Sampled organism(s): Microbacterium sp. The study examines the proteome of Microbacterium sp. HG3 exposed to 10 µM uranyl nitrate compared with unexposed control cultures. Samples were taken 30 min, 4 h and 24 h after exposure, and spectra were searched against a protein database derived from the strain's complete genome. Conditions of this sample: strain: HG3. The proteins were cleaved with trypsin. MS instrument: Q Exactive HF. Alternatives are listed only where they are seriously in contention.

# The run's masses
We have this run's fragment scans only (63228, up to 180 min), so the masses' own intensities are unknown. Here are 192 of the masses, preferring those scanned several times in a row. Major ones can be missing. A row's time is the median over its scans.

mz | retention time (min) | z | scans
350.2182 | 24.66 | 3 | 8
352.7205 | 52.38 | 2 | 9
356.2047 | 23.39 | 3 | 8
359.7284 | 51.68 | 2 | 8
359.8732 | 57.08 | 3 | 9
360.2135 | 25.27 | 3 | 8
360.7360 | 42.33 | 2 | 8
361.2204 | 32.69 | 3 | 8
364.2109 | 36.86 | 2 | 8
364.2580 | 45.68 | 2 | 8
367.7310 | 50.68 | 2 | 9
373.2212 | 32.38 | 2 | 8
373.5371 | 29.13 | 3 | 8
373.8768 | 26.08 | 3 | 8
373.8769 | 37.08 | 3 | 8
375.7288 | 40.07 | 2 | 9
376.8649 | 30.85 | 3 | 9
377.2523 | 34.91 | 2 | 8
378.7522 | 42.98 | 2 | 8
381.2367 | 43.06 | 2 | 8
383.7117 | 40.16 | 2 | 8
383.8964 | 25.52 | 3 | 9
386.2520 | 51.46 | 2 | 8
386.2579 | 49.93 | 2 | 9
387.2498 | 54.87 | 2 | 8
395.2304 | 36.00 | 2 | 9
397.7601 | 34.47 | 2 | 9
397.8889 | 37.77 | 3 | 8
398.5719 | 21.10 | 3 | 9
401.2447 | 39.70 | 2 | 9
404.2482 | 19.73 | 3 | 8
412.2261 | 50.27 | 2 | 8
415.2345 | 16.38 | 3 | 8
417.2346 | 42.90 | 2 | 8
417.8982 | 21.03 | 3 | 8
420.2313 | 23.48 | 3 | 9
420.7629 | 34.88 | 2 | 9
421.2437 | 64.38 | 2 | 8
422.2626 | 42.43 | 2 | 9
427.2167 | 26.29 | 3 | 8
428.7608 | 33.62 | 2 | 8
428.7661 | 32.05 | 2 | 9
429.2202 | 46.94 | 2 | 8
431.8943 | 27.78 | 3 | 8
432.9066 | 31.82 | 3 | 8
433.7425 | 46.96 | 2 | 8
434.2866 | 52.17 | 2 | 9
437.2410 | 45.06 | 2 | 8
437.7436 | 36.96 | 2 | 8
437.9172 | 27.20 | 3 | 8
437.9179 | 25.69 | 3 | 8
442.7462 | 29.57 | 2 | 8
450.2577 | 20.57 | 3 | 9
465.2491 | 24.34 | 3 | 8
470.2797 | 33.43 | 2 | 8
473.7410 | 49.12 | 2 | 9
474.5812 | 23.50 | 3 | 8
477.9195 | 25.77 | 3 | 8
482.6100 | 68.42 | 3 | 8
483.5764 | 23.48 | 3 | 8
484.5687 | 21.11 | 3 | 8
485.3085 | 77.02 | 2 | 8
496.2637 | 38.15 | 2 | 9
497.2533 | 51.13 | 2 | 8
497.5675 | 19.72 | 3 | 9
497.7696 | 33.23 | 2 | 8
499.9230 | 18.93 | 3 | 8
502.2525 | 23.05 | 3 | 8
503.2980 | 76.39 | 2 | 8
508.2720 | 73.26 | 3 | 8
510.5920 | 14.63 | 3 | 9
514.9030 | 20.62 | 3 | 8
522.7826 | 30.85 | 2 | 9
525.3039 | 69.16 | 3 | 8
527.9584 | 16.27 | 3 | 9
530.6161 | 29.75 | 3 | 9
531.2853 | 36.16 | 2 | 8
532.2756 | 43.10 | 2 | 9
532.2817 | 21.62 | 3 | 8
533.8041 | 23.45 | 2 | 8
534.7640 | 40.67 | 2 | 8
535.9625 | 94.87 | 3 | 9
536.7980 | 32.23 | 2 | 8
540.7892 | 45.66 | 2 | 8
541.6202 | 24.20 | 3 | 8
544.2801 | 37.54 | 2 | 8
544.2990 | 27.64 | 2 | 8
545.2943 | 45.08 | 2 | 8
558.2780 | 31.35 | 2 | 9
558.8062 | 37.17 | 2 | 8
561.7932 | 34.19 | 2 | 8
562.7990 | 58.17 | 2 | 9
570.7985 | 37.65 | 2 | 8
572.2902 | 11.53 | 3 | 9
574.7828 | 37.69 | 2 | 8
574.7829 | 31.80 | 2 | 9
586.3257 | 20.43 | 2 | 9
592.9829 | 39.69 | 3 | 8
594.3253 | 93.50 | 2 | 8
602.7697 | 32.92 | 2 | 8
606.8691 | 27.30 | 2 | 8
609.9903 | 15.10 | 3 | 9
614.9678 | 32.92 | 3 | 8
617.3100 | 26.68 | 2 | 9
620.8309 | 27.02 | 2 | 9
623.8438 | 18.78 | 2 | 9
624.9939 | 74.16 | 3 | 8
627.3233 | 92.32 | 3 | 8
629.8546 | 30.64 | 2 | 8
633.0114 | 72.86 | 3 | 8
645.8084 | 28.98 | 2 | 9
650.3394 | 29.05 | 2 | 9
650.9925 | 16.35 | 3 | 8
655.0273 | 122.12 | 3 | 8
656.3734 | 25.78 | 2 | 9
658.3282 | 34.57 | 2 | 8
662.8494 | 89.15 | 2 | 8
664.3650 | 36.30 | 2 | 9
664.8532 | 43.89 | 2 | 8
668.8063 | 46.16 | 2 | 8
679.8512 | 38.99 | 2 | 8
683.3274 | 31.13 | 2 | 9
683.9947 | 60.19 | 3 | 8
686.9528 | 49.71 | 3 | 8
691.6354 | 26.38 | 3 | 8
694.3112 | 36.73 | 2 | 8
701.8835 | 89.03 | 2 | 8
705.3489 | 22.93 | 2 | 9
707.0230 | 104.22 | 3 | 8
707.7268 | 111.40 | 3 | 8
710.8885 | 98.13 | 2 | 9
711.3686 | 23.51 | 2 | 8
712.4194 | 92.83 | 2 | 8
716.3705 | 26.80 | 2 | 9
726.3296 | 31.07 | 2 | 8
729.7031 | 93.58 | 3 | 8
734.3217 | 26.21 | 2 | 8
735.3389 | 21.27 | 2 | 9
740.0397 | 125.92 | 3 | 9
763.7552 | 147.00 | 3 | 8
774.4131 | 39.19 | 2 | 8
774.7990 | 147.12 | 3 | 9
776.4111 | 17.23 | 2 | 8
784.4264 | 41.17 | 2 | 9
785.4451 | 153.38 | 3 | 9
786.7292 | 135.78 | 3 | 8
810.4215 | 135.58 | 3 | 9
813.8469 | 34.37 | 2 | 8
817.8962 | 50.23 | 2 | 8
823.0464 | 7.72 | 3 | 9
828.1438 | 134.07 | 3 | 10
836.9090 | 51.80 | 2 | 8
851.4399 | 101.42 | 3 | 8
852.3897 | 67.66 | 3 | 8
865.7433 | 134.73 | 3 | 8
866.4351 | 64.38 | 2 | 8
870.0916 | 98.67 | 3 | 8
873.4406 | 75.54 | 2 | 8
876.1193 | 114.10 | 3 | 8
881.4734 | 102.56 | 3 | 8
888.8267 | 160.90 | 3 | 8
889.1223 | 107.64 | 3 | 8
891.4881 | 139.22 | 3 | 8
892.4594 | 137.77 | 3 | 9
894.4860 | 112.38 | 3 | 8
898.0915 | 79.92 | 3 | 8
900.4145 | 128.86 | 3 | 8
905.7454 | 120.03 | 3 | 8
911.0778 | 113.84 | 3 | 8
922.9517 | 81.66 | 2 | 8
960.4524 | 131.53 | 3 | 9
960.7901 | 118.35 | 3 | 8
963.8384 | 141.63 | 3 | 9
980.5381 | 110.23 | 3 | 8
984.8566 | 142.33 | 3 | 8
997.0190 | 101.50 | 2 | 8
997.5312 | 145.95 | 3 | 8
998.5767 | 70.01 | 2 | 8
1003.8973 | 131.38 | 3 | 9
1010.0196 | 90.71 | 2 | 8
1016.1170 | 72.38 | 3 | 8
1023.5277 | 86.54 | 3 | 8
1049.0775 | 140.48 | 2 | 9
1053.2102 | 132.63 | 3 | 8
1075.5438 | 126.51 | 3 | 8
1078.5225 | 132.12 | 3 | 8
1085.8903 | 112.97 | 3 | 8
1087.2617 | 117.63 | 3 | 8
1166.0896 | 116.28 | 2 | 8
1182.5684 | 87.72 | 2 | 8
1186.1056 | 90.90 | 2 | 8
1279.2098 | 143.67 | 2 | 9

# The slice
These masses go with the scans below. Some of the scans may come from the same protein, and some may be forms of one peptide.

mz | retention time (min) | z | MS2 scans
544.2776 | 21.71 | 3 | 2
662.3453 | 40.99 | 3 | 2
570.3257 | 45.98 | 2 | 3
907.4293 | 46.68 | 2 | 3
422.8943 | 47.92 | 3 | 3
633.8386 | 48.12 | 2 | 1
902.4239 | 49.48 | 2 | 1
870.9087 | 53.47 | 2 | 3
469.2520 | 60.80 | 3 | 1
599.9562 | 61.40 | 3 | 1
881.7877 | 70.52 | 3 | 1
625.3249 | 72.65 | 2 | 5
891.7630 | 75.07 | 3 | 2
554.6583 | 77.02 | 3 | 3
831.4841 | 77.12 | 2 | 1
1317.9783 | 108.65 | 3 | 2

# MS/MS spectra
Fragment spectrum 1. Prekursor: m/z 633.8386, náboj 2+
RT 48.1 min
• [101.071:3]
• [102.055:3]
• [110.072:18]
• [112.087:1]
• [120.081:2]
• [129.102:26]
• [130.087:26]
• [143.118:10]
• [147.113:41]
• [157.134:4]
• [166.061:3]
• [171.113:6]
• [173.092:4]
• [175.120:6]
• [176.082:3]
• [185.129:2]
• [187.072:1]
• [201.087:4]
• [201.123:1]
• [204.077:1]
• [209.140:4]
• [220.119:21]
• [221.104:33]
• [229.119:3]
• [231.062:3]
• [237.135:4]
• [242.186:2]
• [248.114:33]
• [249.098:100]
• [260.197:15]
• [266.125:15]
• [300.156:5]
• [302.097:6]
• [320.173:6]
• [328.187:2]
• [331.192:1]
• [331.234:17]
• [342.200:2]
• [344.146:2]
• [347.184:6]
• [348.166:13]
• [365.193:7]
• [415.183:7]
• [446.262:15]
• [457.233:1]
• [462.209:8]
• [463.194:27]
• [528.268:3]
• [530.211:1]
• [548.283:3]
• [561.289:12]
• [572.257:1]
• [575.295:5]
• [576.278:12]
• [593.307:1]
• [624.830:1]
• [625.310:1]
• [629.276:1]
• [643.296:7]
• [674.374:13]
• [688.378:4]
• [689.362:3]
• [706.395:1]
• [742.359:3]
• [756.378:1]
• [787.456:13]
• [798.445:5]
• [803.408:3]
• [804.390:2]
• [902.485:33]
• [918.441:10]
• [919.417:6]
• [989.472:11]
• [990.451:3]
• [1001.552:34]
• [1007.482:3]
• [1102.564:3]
Call: QHVDLIDDALK 0.99
Protein: Ribosome recycling factor (frr, A0ACD4B1T8, Microbacterium maritypicum)
Interpreted peaks: {"a1": 101.071, "imm. H": 110.072, "y1-H2O": 129.102, "y1-NH3": 130.087, "y1": 147.113, "int(AL-CO)": 157.134, "int(AL)": 185.129, "int(DA)": 187.072, "int(DL-CO)": 201.123, "int(HV-CO)": 209.140, "int(DL)": 229.119, "int(DD)": 231.062, "int(HV)": 237.135, "y2-H2O": 242.186, "b2-H2O": 248.114, "b2-NH3": 249.098, "y2": 260.197, "b2": 266.125, "int(DAL)": 300.156, "int(DDA)": 302.097, "int(VDL)": 328.187, "y3": 331.234, "int(DLI)": 342.200, "int(IDD)": 344.146, "b3-H2O": 347.184, "b3-NH3": 348.166, "b3": 365.193, "int(IDDA)": 415.183, "y4": 446.262, "int(DLID)": 457.233, "b4-H2O": 462.209, "b4-NH3": 463.194, "y5": 561.289, "b5-H2O": 575.295, "b5-NH3": 576.278, "b5": 593.307, "precursor-H2O++": 624.830, "y6": 674.374, "b6-H2O": 688.378, "b6-NH3": 689.362, "b6": 706.395, "y7": 787.456, "b7-H2O": 803.408, "b7-NH3": 804.390, "y8": 902.485, "b8-H2O": 918.441, "b8-NH3": 919.417, "b9-H2O": 989.472, "b9-NH3": 990.451, "y9": 1001.552, "b9": 1007.482, "b10-H2O": 1102.564}

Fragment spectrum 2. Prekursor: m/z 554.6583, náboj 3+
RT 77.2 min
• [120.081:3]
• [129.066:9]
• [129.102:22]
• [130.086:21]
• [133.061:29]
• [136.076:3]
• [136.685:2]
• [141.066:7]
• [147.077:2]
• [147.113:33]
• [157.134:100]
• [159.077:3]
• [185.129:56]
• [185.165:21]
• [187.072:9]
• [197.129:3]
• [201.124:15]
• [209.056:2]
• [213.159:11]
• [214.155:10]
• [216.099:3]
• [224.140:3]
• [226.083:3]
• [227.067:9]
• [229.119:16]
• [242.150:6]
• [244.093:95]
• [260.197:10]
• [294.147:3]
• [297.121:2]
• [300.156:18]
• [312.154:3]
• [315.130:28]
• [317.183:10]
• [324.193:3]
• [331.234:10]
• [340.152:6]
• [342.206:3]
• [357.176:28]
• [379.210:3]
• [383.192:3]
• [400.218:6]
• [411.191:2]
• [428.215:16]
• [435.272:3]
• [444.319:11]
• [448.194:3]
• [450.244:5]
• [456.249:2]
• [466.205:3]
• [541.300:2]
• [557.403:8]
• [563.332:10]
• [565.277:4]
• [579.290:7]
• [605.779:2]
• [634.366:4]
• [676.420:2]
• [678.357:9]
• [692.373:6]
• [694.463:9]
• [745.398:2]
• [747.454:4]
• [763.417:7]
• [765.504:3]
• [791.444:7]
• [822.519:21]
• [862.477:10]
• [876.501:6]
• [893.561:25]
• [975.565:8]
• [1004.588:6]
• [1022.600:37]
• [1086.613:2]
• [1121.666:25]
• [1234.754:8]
Call: LADQIVEAGAHIIAIK 0.99
Interpreted peaks: {"int(AG)": 129.066, "y1-H2O": 129.102, "y1-NH3": 130.086, "y1": 147.113, "a2": 157.134, "int(AD-CO)": 159.077, "b2": 185.129, "int(IV-CO)": 185.165, "int(AD)": 187.072, "int(VE-CO)": 201.124, "int(IV)": 213.159, "int(QI-CO)": 214.155, "int(DQ-CO)": 216.099, "int(VE)": 229.119, "int(QI)": 242.150, "int(DQ)": 244.093, "y2": 260.197, "b3": 300.156, "int(ADQ)": 315.130, "int(IVE-H2O)": 324.193, "y3": 331.234, "int(IVE)": 342.206, "int(DQI)": 357.176, "int(GAHI)": 379.210, "a4": 400.218, "b4-NH3": 411.191, "b4": 428.215, "int(AHII)": 435.272, "y4": 444.319, "int(DQIV)": 456.249, "b5": 541.300, "y5": 557.403, "y6": 694.463, "y7": 765.504, "y8": 822.519, "y9": 893.561, "y10-H2O": 1004.588, "y10": 1022.600, "y11": 1121.666, "y12": 1234.754}

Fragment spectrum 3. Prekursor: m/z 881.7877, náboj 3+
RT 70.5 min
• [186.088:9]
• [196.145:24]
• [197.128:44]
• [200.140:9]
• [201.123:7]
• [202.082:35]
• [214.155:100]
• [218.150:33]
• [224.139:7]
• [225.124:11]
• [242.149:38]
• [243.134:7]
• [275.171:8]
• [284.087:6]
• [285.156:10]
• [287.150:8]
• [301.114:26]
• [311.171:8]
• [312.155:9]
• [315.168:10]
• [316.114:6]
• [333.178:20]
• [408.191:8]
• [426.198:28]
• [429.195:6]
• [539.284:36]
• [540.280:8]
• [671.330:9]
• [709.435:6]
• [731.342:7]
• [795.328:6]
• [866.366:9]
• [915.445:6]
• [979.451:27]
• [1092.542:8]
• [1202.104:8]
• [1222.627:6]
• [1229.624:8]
Call: none found

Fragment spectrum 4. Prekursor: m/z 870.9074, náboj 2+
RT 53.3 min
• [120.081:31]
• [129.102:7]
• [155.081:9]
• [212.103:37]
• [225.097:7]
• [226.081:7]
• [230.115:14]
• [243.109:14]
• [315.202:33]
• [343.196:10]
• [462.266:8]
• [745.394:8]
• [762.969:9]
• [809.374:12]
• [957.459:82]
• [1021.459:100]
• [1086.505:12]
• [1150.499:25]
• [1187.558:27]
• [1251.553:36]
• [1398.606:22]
Call: ATGLFTEPDASETM(+15.99)VR 0.90
Protein: a variant or close relative of tRNA (Adenine-N1)-methyltransferase (NMQ05_09180, A0ACD4BB60, Microbacterium maritypicum)
Interpreted peaks: {"imm. F": 120.081, "b2-H2O": 155.081, "b3-H2O": 212.103, "b3": 230.115, "a4": 315.202, "b4": 343.196, "y7": 809.374, "y9-CH4SO": 957.459, "y9": 1021.459, "y10-CH4SO": 1086.505, "y10": 1150.499, "y11": 1251.553, "y12": 1398.606}

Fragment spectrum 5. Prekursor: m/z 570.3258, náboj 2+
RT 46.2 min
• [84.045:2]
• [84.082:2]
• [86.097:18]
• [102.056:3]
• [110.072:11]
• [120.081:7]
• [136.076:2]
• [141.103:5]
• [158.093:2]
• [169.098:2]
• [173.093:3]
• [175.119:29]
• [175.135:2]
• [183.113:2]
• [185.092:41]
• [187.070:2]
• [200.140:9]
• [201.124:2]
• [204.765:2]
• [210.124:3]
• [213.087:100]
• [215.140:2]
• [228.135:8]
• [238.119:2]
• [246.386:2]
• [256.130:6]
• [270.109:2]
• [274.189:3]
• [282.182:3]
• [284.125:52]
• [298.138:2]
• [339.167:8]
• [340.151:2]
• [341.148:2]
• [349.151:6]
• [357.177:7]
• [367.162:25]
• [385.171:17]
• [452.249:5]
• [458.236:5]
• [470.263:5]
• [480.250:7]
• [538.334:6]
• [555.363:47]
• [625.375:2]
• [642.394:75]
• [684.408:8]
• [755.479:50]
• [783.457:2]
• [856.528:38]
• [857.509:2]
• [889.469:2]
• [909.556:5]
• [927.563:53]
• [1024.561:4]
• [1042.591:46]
Call: PDATLSPALVR 0.99
Interpreted peaks: {"imm. L/I": 86.097, "int(PA-CO)": 141.103, "y1-NH3": 158.093, "int(PA)": 169.098, "int(AT)": 173.093, "y1": 175.119, "int(LS-H2O)": 183.113, "a2": 185.092, "int(DA)": 187.070, "int(LS)": 201.124, "b2": 213.087, "int(TL)": 215.140, "a3": 256.130, "y2": 274.189, "int(PAL)": 282.182, "b3": 284.125, "a4": 357.177, "b4-H2O": 367.162, "b4": 385.171, "b5-H2O": 480.250, "y5-NH3": 538.334, "y5": 555.363, "y6": 642.394, "y7": 755.479, "y8": 856.528, "y9-H2O": 909.556, "y9": 927.563, "y10": 1042.591}

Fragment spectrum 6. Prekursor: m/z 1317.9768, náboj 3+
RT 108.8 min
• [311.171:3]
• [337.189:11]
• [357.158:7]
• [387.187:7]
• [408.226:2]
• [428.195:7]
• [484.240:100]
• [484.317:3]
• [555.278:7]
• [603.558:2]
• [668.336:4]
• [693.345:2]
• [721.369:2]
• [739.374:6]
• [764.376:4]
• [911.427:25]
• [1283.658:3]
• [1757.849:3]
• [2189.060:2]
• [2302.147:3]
Call: APAAAGQTAPEFGLPFTAEQYHQAITDAAIPC(+57.02)VAPPAAE as its M+2 isotope 0.55
Interpreted peaks: {"b4": 311.171, "int(APPA)": 337.189, "int(PC(+57.02)V)": 357.158, "y4": 387.187, "int(PC(+57.02)VA)": 428.195, "y5": 484.240, "y6": 555.278, "b8": 668.336, "b9-H2O": 721.369, "b9": 739.374, "y9": 911.427}

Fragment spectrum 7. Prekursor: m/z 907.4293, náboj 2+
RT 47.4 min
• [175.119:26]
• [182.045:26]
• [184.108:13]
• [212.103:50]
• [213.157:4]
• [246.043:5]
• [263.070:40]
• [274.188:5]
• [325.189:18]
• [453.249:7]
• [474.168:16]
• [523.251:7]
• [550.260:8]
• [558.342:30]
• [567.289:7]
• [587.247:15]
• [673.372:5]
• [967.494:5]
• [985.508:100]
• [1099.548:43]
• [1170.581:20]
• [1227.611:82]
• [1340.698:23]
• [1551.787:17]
Call: DM(+15.99)PNLGANPTNDGNLVR 0.99
Protein: Ribosome recycling factor (frr, A0ACD4B1T8, Microbacterium maritypicum)
Interpreted peaks: {"y1": 175.119, "int(PN-CO)": 184.108, "int(PN)": 212.103, "b2": 263.070, "y2": 274.188, "int(PNL)": 325.189, "int(PNLGA)": 453.249, "b4": 474.168, "b5-CH4SO": 523.251, "y5": 558.342, "int(PNLGAN)": 567.289, "b5": 587.247, "y6": 673.372, "y9-H2O": 967.494, "y9": 985.508, "y10": 1099.548, "y11": 1170.581, "y12": 1227.611, "y13": 1340.698, "y15": 1551.787}

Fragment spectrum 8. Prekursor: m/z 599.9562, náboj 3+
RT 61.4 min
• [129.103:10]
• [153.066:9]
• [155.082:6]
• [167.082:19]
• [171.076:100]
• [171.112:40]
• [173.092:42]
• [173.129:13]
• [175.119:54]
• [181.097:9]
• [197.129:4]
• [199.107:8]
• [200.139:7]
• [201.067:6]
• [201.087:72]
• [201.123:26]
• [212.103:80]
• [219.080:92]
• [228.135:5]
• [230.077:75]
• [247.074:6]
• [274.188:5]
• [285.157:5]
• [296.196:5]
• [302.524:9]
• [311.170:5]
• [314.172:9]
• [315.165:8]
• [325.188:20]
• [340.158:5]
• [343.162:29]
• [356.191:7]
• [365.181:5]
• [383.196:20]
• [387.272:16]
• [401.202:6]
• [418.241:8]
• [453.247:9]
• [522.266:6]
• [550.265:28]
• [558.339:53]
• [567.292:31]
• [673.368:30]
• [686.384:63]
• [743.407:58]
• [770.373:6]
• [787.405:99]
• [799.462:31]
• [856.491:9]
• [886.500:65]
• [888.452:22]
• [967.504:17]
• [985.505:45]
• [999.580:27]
Against scan 7, this peptide measures about 16.00 Da lighter. Recurring here: scan 7's y1, y2, y5, y6 and y9. Moved by the same mass: scan 7's b2 to 247.074.
Call: DMPNLGANPTNDGNLVR 0.99
Protein: Ribosome recycling factor (frr, A0ACD4B1T8, Microbacterium maritypicum)
Interpreted peaks: {"y1": 175.119, "a2": 219.080, "b2": 247.074, "y2": 274.188, "int(NLG)": 285.157, "int(PNL)": 325.188, "int(NLGA)": 356.191, "y3": 387.272, "int(PNLGA)": 453.247, "y5": 558.339, "int(PNLGAN)": 567.292, "y6": 673.368, "y7-NH3": 770.373, "y7": 787.405, "y8": 888.452, "y9-H2O": 967.504, "y9": 985.505}
Looks chimeric with: AELSISPDVIR (2+), giving b2 201.087, b3 314.172, b4 401.202, y6 686.384, y8 886.500, y9 999.580

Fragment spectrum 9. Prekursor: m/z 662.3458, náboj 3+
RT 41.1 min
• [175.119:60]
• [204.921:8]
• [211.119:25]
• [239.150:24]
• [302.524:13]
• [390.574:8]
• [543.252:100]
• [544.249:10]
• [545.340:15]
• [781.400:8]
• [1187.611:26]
Call: ARAEDVRPPEGFDVVTAR 0.60
Interpreted peaks: {"y1": 175.119, "b2-NH3": 211.119, "b5": 543.252, "y5": 545.340, "b7-NH3": 781.400, "y11": 1187.611}

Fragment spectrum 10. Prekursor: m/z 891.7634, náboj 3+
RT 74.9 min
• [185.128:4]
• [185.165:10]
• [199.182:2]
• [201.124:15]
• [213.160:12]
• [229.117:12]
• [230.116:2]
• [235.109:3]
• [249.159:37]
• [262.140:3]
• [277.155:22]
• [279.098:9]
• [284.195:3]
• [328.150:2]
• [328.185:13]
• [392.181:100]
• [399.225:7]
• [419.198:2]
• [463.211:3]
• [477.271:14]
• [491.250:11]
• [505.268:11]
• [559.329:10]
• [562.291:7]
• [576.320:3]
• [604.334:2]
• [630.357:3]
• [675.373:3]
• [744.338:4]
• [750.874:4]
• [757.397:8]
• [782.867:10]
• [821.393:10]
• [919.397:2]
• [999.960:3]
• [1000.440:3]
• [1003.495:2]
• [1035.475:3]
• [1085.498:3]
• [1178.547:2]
Call: LYDIVAYGVDPETSTIDM(+15.99)DEVRR 0.90
Interpreted peaks: {"int(IV-CO)": 185.165, "int(DI-CO)": 201.124, "int(IV)": 213.160, "int(DI)": 229.117, "int(AY)": 235.109, "a2": 249.159, "b2": 277.155, "int(YD)": 279.098, "int(IVA)": 284.195, "int(PET)": 328.150, "int(DIV)": 328.185, "b3": 392.181, "int(DIVA)": 399.225, "a4": 477.271, "int(YDIV)": 491.250, "b4": 505.268, "y4": 559.329, "b5": 604.334, "b6": 675.373, "y6-CH4SO": 757.397, "y13++": 782.867, "y6": 821.393, "y7-NH3": 919.397, "y17++": 999.960, "y18++": 1035.475}

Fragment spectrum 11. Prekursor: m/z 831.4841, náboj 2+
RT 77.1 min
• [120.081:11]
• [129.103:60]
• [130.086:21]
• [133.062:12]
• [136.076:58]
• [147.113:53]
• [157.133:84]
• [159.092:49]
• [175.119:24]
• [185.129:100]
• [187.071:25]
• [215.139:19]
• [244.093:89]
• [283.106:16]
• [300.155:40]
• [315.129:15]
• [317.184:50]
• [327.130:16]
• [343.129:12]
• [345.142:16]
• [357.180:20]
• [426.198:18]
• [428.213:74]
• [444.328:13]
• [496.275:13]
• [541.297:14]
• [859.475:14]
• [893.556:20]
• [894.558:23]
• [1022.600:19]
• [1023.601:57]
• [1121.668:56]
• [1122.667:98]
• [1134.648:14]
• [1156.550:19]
The same neutral mass as scan 2, at another charge and at about the same time. The peaks in common include scan 2's b2, b3, b4, b5, y1, y9, y10 and y11.
Call: LADQIVEAGAHIIAIK 0.90
Interpreted peaks: {"y1-H2O": 129.103, "y1-NH3": 130.086, "y1": 147.113, "a2": 157.133, "b2": 185.129, "b3": 300.155, "int(ADQ)": 315.129, "b4": 428.213, "b5": 541.297, "y9": 893.556, "y10": 1022.600, "y11": 1121.668}

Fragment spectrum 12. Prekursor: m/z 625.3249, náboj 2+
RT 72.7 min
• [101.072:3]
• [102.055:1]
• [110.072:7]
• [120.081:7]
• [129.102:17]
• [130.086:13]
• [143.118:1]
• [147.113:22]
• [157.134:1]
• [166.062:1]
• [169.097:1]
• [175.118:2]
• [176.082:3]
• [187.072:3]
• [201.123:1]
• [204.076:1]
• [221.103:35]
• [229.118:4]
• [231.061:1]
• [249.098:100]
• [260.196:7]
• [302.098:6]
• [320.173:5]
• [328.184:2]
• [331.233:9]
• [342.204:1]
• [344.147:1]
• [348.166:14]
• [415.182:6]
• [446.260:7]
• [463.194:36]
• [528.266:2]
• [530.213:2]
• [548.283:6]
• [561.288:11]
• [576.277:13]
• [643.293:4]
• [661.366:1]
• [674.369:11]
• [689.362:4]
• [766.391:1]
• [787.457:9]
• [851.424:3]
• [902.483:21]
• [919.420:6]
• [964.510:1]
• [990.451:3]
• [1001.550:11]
Relative to scan 1, this peptide measures about 17.03 Da lighter. The peaks in common include scan 1's y2, y3, y4, y5, y6, y7, y8 and y9. Shifted by that mass: that scan's b2 to 249.098, b3 to 348.166, b5 to 576.277, b6 to 689.362, b9 to 990.451.
Call: (-17.03)-QHVDLIDDALK 0.99
Protein: Ribosome recycling factor (frr, A0ACD4B1T8, Microbacterium maritypicum)
Interpreted peaks: {"imm. Q": 101.072, "imm. H": 110.072, "y1-H2O": 129.102, "y1-NH3": 130.086, "y1": 147.113, "int(DA)": 187.072, "int(DL-CO)": 201.123, "a2": 221.103, "int(DL)": 229.118, "int(DD)": 231.061, "b2": 249.098, "y2": 260.196, "int(DDA)": 302.098, "a3": 320.173, "int(VDL)": 328.184, "y3": 331.233, "int(DLI)": 342.204, "int(IDD)": 344.147, "b3": 348.166, "int(IDDA)": 415.182, "y4": 446.260, "b4": 463.194, "a5": 548.283, "y5": 561.288, "b5": 576.277, "a6": 661.366, "y6": 674.369, "b6": 689.362, "y7": 787.457, "y8": 902.483, "b8": 919.420, "b9": 990.451, "y9": 1001.550}

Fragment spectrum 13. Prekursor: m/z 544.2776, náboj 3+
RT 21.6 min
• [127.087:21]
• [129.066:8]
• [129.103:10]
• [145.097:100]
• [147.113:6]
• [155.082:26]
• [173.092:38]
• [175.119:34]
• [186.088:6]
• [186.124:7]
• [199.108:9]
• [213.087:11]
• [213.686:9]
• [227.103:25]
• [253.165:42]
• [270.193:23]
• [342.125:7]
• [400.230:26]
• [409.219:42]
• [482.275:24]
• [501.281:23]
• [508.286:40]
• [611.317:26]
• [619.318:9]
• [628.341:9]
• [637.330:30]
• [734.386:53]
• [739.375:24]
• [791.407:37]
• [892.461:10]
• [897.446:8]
Call: LRPDEQTGPEVYAR 0.99
Interpreted peaks: {"b2-NH3++": 127.087, "int(GP)": 155.082, "y1": 175.119, "int(PE-CO)": 199.108, "int(PD)": 213.087, "int(PE)": 227.103, "b2-NH3": 253.165, "b2": 270.193, "y3": 409.219, "b4": 482.275, "y4": 508.286, "b5": 611.317, "y5-H2O": 619.318, "y5": 637.330, "y6": 734.386, "b6": 739.375, "y7": 791.407, "y8": 892.461, "b8": 897.446}

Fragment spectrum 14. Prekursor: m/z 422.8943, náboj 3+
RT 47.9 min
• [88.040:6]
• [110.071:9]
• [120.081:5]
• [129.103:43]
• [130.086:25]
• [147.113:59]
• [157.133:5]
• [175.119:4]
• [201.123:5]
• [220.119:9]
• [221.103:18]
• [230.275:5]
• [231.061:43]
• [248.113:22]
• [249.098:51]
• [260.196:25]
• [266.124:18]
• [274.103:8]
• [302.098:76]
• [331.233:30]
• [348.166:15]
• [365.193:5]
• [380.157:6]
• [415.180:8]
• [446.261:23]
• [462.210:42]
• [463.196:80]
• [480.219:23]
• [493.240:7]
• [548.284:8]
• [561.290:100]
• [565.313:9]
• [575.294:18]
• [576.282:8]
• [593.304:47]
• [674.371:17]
The same neutral mass as scan 1, in a different charge state and at about the same time. Recurring here: scan 1's b3, b5, y1, y2, y3, y4, y5 and y6.
Call: QHVDLIDDALK 0.99
Protein: Ribosome recycling factor (frr, A0ACD4B1T8, Microbacterium maritypicum)
Interpreted peaks: {"imm. D": 88.040, "imm. H": 110.071, "y1-H2O": 129.103, "y1-NH3": 130.086, "y1": 147.113, "int(DD)": 231.061, "b2-H2O": 248.113, "b2-NH3": 249.098, "y2": 260.196, "b2": 266.124, "int(DDA)": 302.098, "y3": 331.233, "b3-NH3": 348.166, "b3": 365.193, "int(IDDA)": 415.180, "y4": 446.261, "b4-H2O": 462.210, "b4-NH3": 463.196, "b4": 480.219, "y5": 561.290, "a5": 565.313, "b5-H2O": 575.294, "b5-NH3": 576.282, "b5": 593.304, "y6": 674.371}

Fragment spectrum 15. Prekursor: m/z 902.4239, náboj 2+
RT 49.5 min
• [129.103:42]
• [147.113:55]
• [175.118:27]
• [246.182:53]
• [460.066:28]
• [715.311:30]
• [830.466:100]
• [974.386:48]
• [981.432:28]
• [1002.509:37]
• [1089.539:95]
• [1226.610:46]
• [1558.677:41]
Call: DDVTFHSGDPLTSADVK 0.90
Protein: ABC transporter substrate-binding protein (F6W70_17080, A0AAD3WZU6, Microbacterium maritypicum)
Interpreted peaks: {"y1-H2O": 129.103, "y1": 147.113, "y2": 246.182, "b6": 715.311, "y8": 830.466, "b9": 974.386, "y10": 1002.509, "y11": 1089.539, "y12": 1226.610, "b15": 1558.677}

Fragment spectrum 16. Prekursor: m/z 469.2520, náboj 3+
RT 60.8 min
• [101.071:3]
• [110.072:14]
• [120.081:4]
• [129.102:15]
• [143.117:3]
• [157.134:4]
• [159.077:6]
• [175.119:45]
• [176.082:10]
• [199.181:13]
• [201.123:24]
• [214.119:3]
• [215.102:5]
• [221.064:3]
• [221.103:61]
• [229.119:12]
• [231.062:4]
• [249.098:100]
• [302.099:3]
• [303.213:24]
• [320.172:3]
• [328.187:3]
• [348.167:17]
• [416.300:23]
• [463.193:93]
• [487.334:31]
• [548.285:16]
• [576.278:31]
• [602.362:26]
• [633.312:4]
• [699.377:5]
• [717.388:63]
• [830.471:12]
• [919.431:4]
Relative to scan 12, the neutral mass is about 156.10 Da heavier. The peaks in common include scan 12's b2, b3, b4 and b5. Shifted by that mass: that scan's y1 to 303.213 (y2 here), y2 to 416.300 (y3 here), y3 to 487.334 (y4 here), y4 to 602.362 (y5 here), y5 to 717.388 (y6 here).
Call: (-17.03)-QHVDLIDDALKR 0.99
Protein: Ribosome recycling factor (frr, A0ACD4B1T8, Microbacterium maritypicum)
Interpreted peaks: {"imm. Q": 101.071, "imm. H": 110.072, "y1": 175.119, "int(DL-CO)": 201.123, "int(VD)": 215.102, "a2": 221.103, "int(DL)": 229.119, "int(DD)": 231.062, "b2": 249.098, "int(DDA)": 302.099, "y2": 303.213, "a3": 320.172, "int(VDL)": 328.187, "b3": 348.167, "y3": 416.300, "b4": 463.193, "y4": 487.334, "a5": 548.285, "b5": 576.278, "y5": 602.362, "y6-H2O": 699.377, "y6": 717.388, "y7": 830.471}

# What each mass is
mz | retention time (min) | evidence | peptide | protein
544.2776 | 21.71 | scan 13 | LRPDEQTGPEVYAR | -
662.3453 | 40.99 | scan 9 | ARAEDVRPPEGFDVVTAR (uncertain) | -
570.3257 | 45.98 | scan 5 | PDATLSPALVR | -
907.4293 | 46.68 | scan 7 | DM(+15.99)PNLGANPTNDGNLVR | frr
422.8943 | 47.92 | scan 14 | QHVDLIDDALK | frr
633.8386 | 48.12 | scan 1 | QHVDLIDDALK | frr
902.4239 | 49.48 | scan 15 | DDVTFHSGDPLTSADVK | ABC transporter substrate-binding protein (A0AAD3WZU6)
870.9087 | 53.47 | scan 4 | ATGLFTEPDASETM(+15.99)VR | a variant or close relative of tRNA (Adenine-N1)-methyltransferase (A0ACD4BB60)
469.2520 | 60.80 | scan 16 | (-17.03)-QHVDLIDDALKR | frr
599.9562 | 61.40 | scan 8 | DMPNLGANPTNDGNLVR | frr
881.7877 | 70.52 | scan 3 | unlabelled | -
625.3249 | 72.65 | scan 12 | (-17.03)-QHVDLIDDALK | frr
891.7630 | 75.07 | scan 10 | LYDIVAYGVDPETSTIDM(+15.99)DEVRR | -
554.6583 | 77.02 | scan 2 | LADQIVEAGAHIIAIK | -
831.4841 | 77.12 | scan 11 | LADQIVEAGAHIIAIK | -
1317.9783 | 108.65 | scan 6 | APAAAGQTAPEFGLPFTAEQYHQAITDAAIPC(+57.02)VAPPAAE as its M+2 isotope (uncertain) | -

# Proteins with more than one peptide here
- Scans 1, 7, 8, 12, 14 and 16: 3 peptides of Ribosome recycling factor (frr, A0ACD4B1T8, Microbacterium maritypicum). These scans cover residues 84-100 and 165-176 of its 184 residues.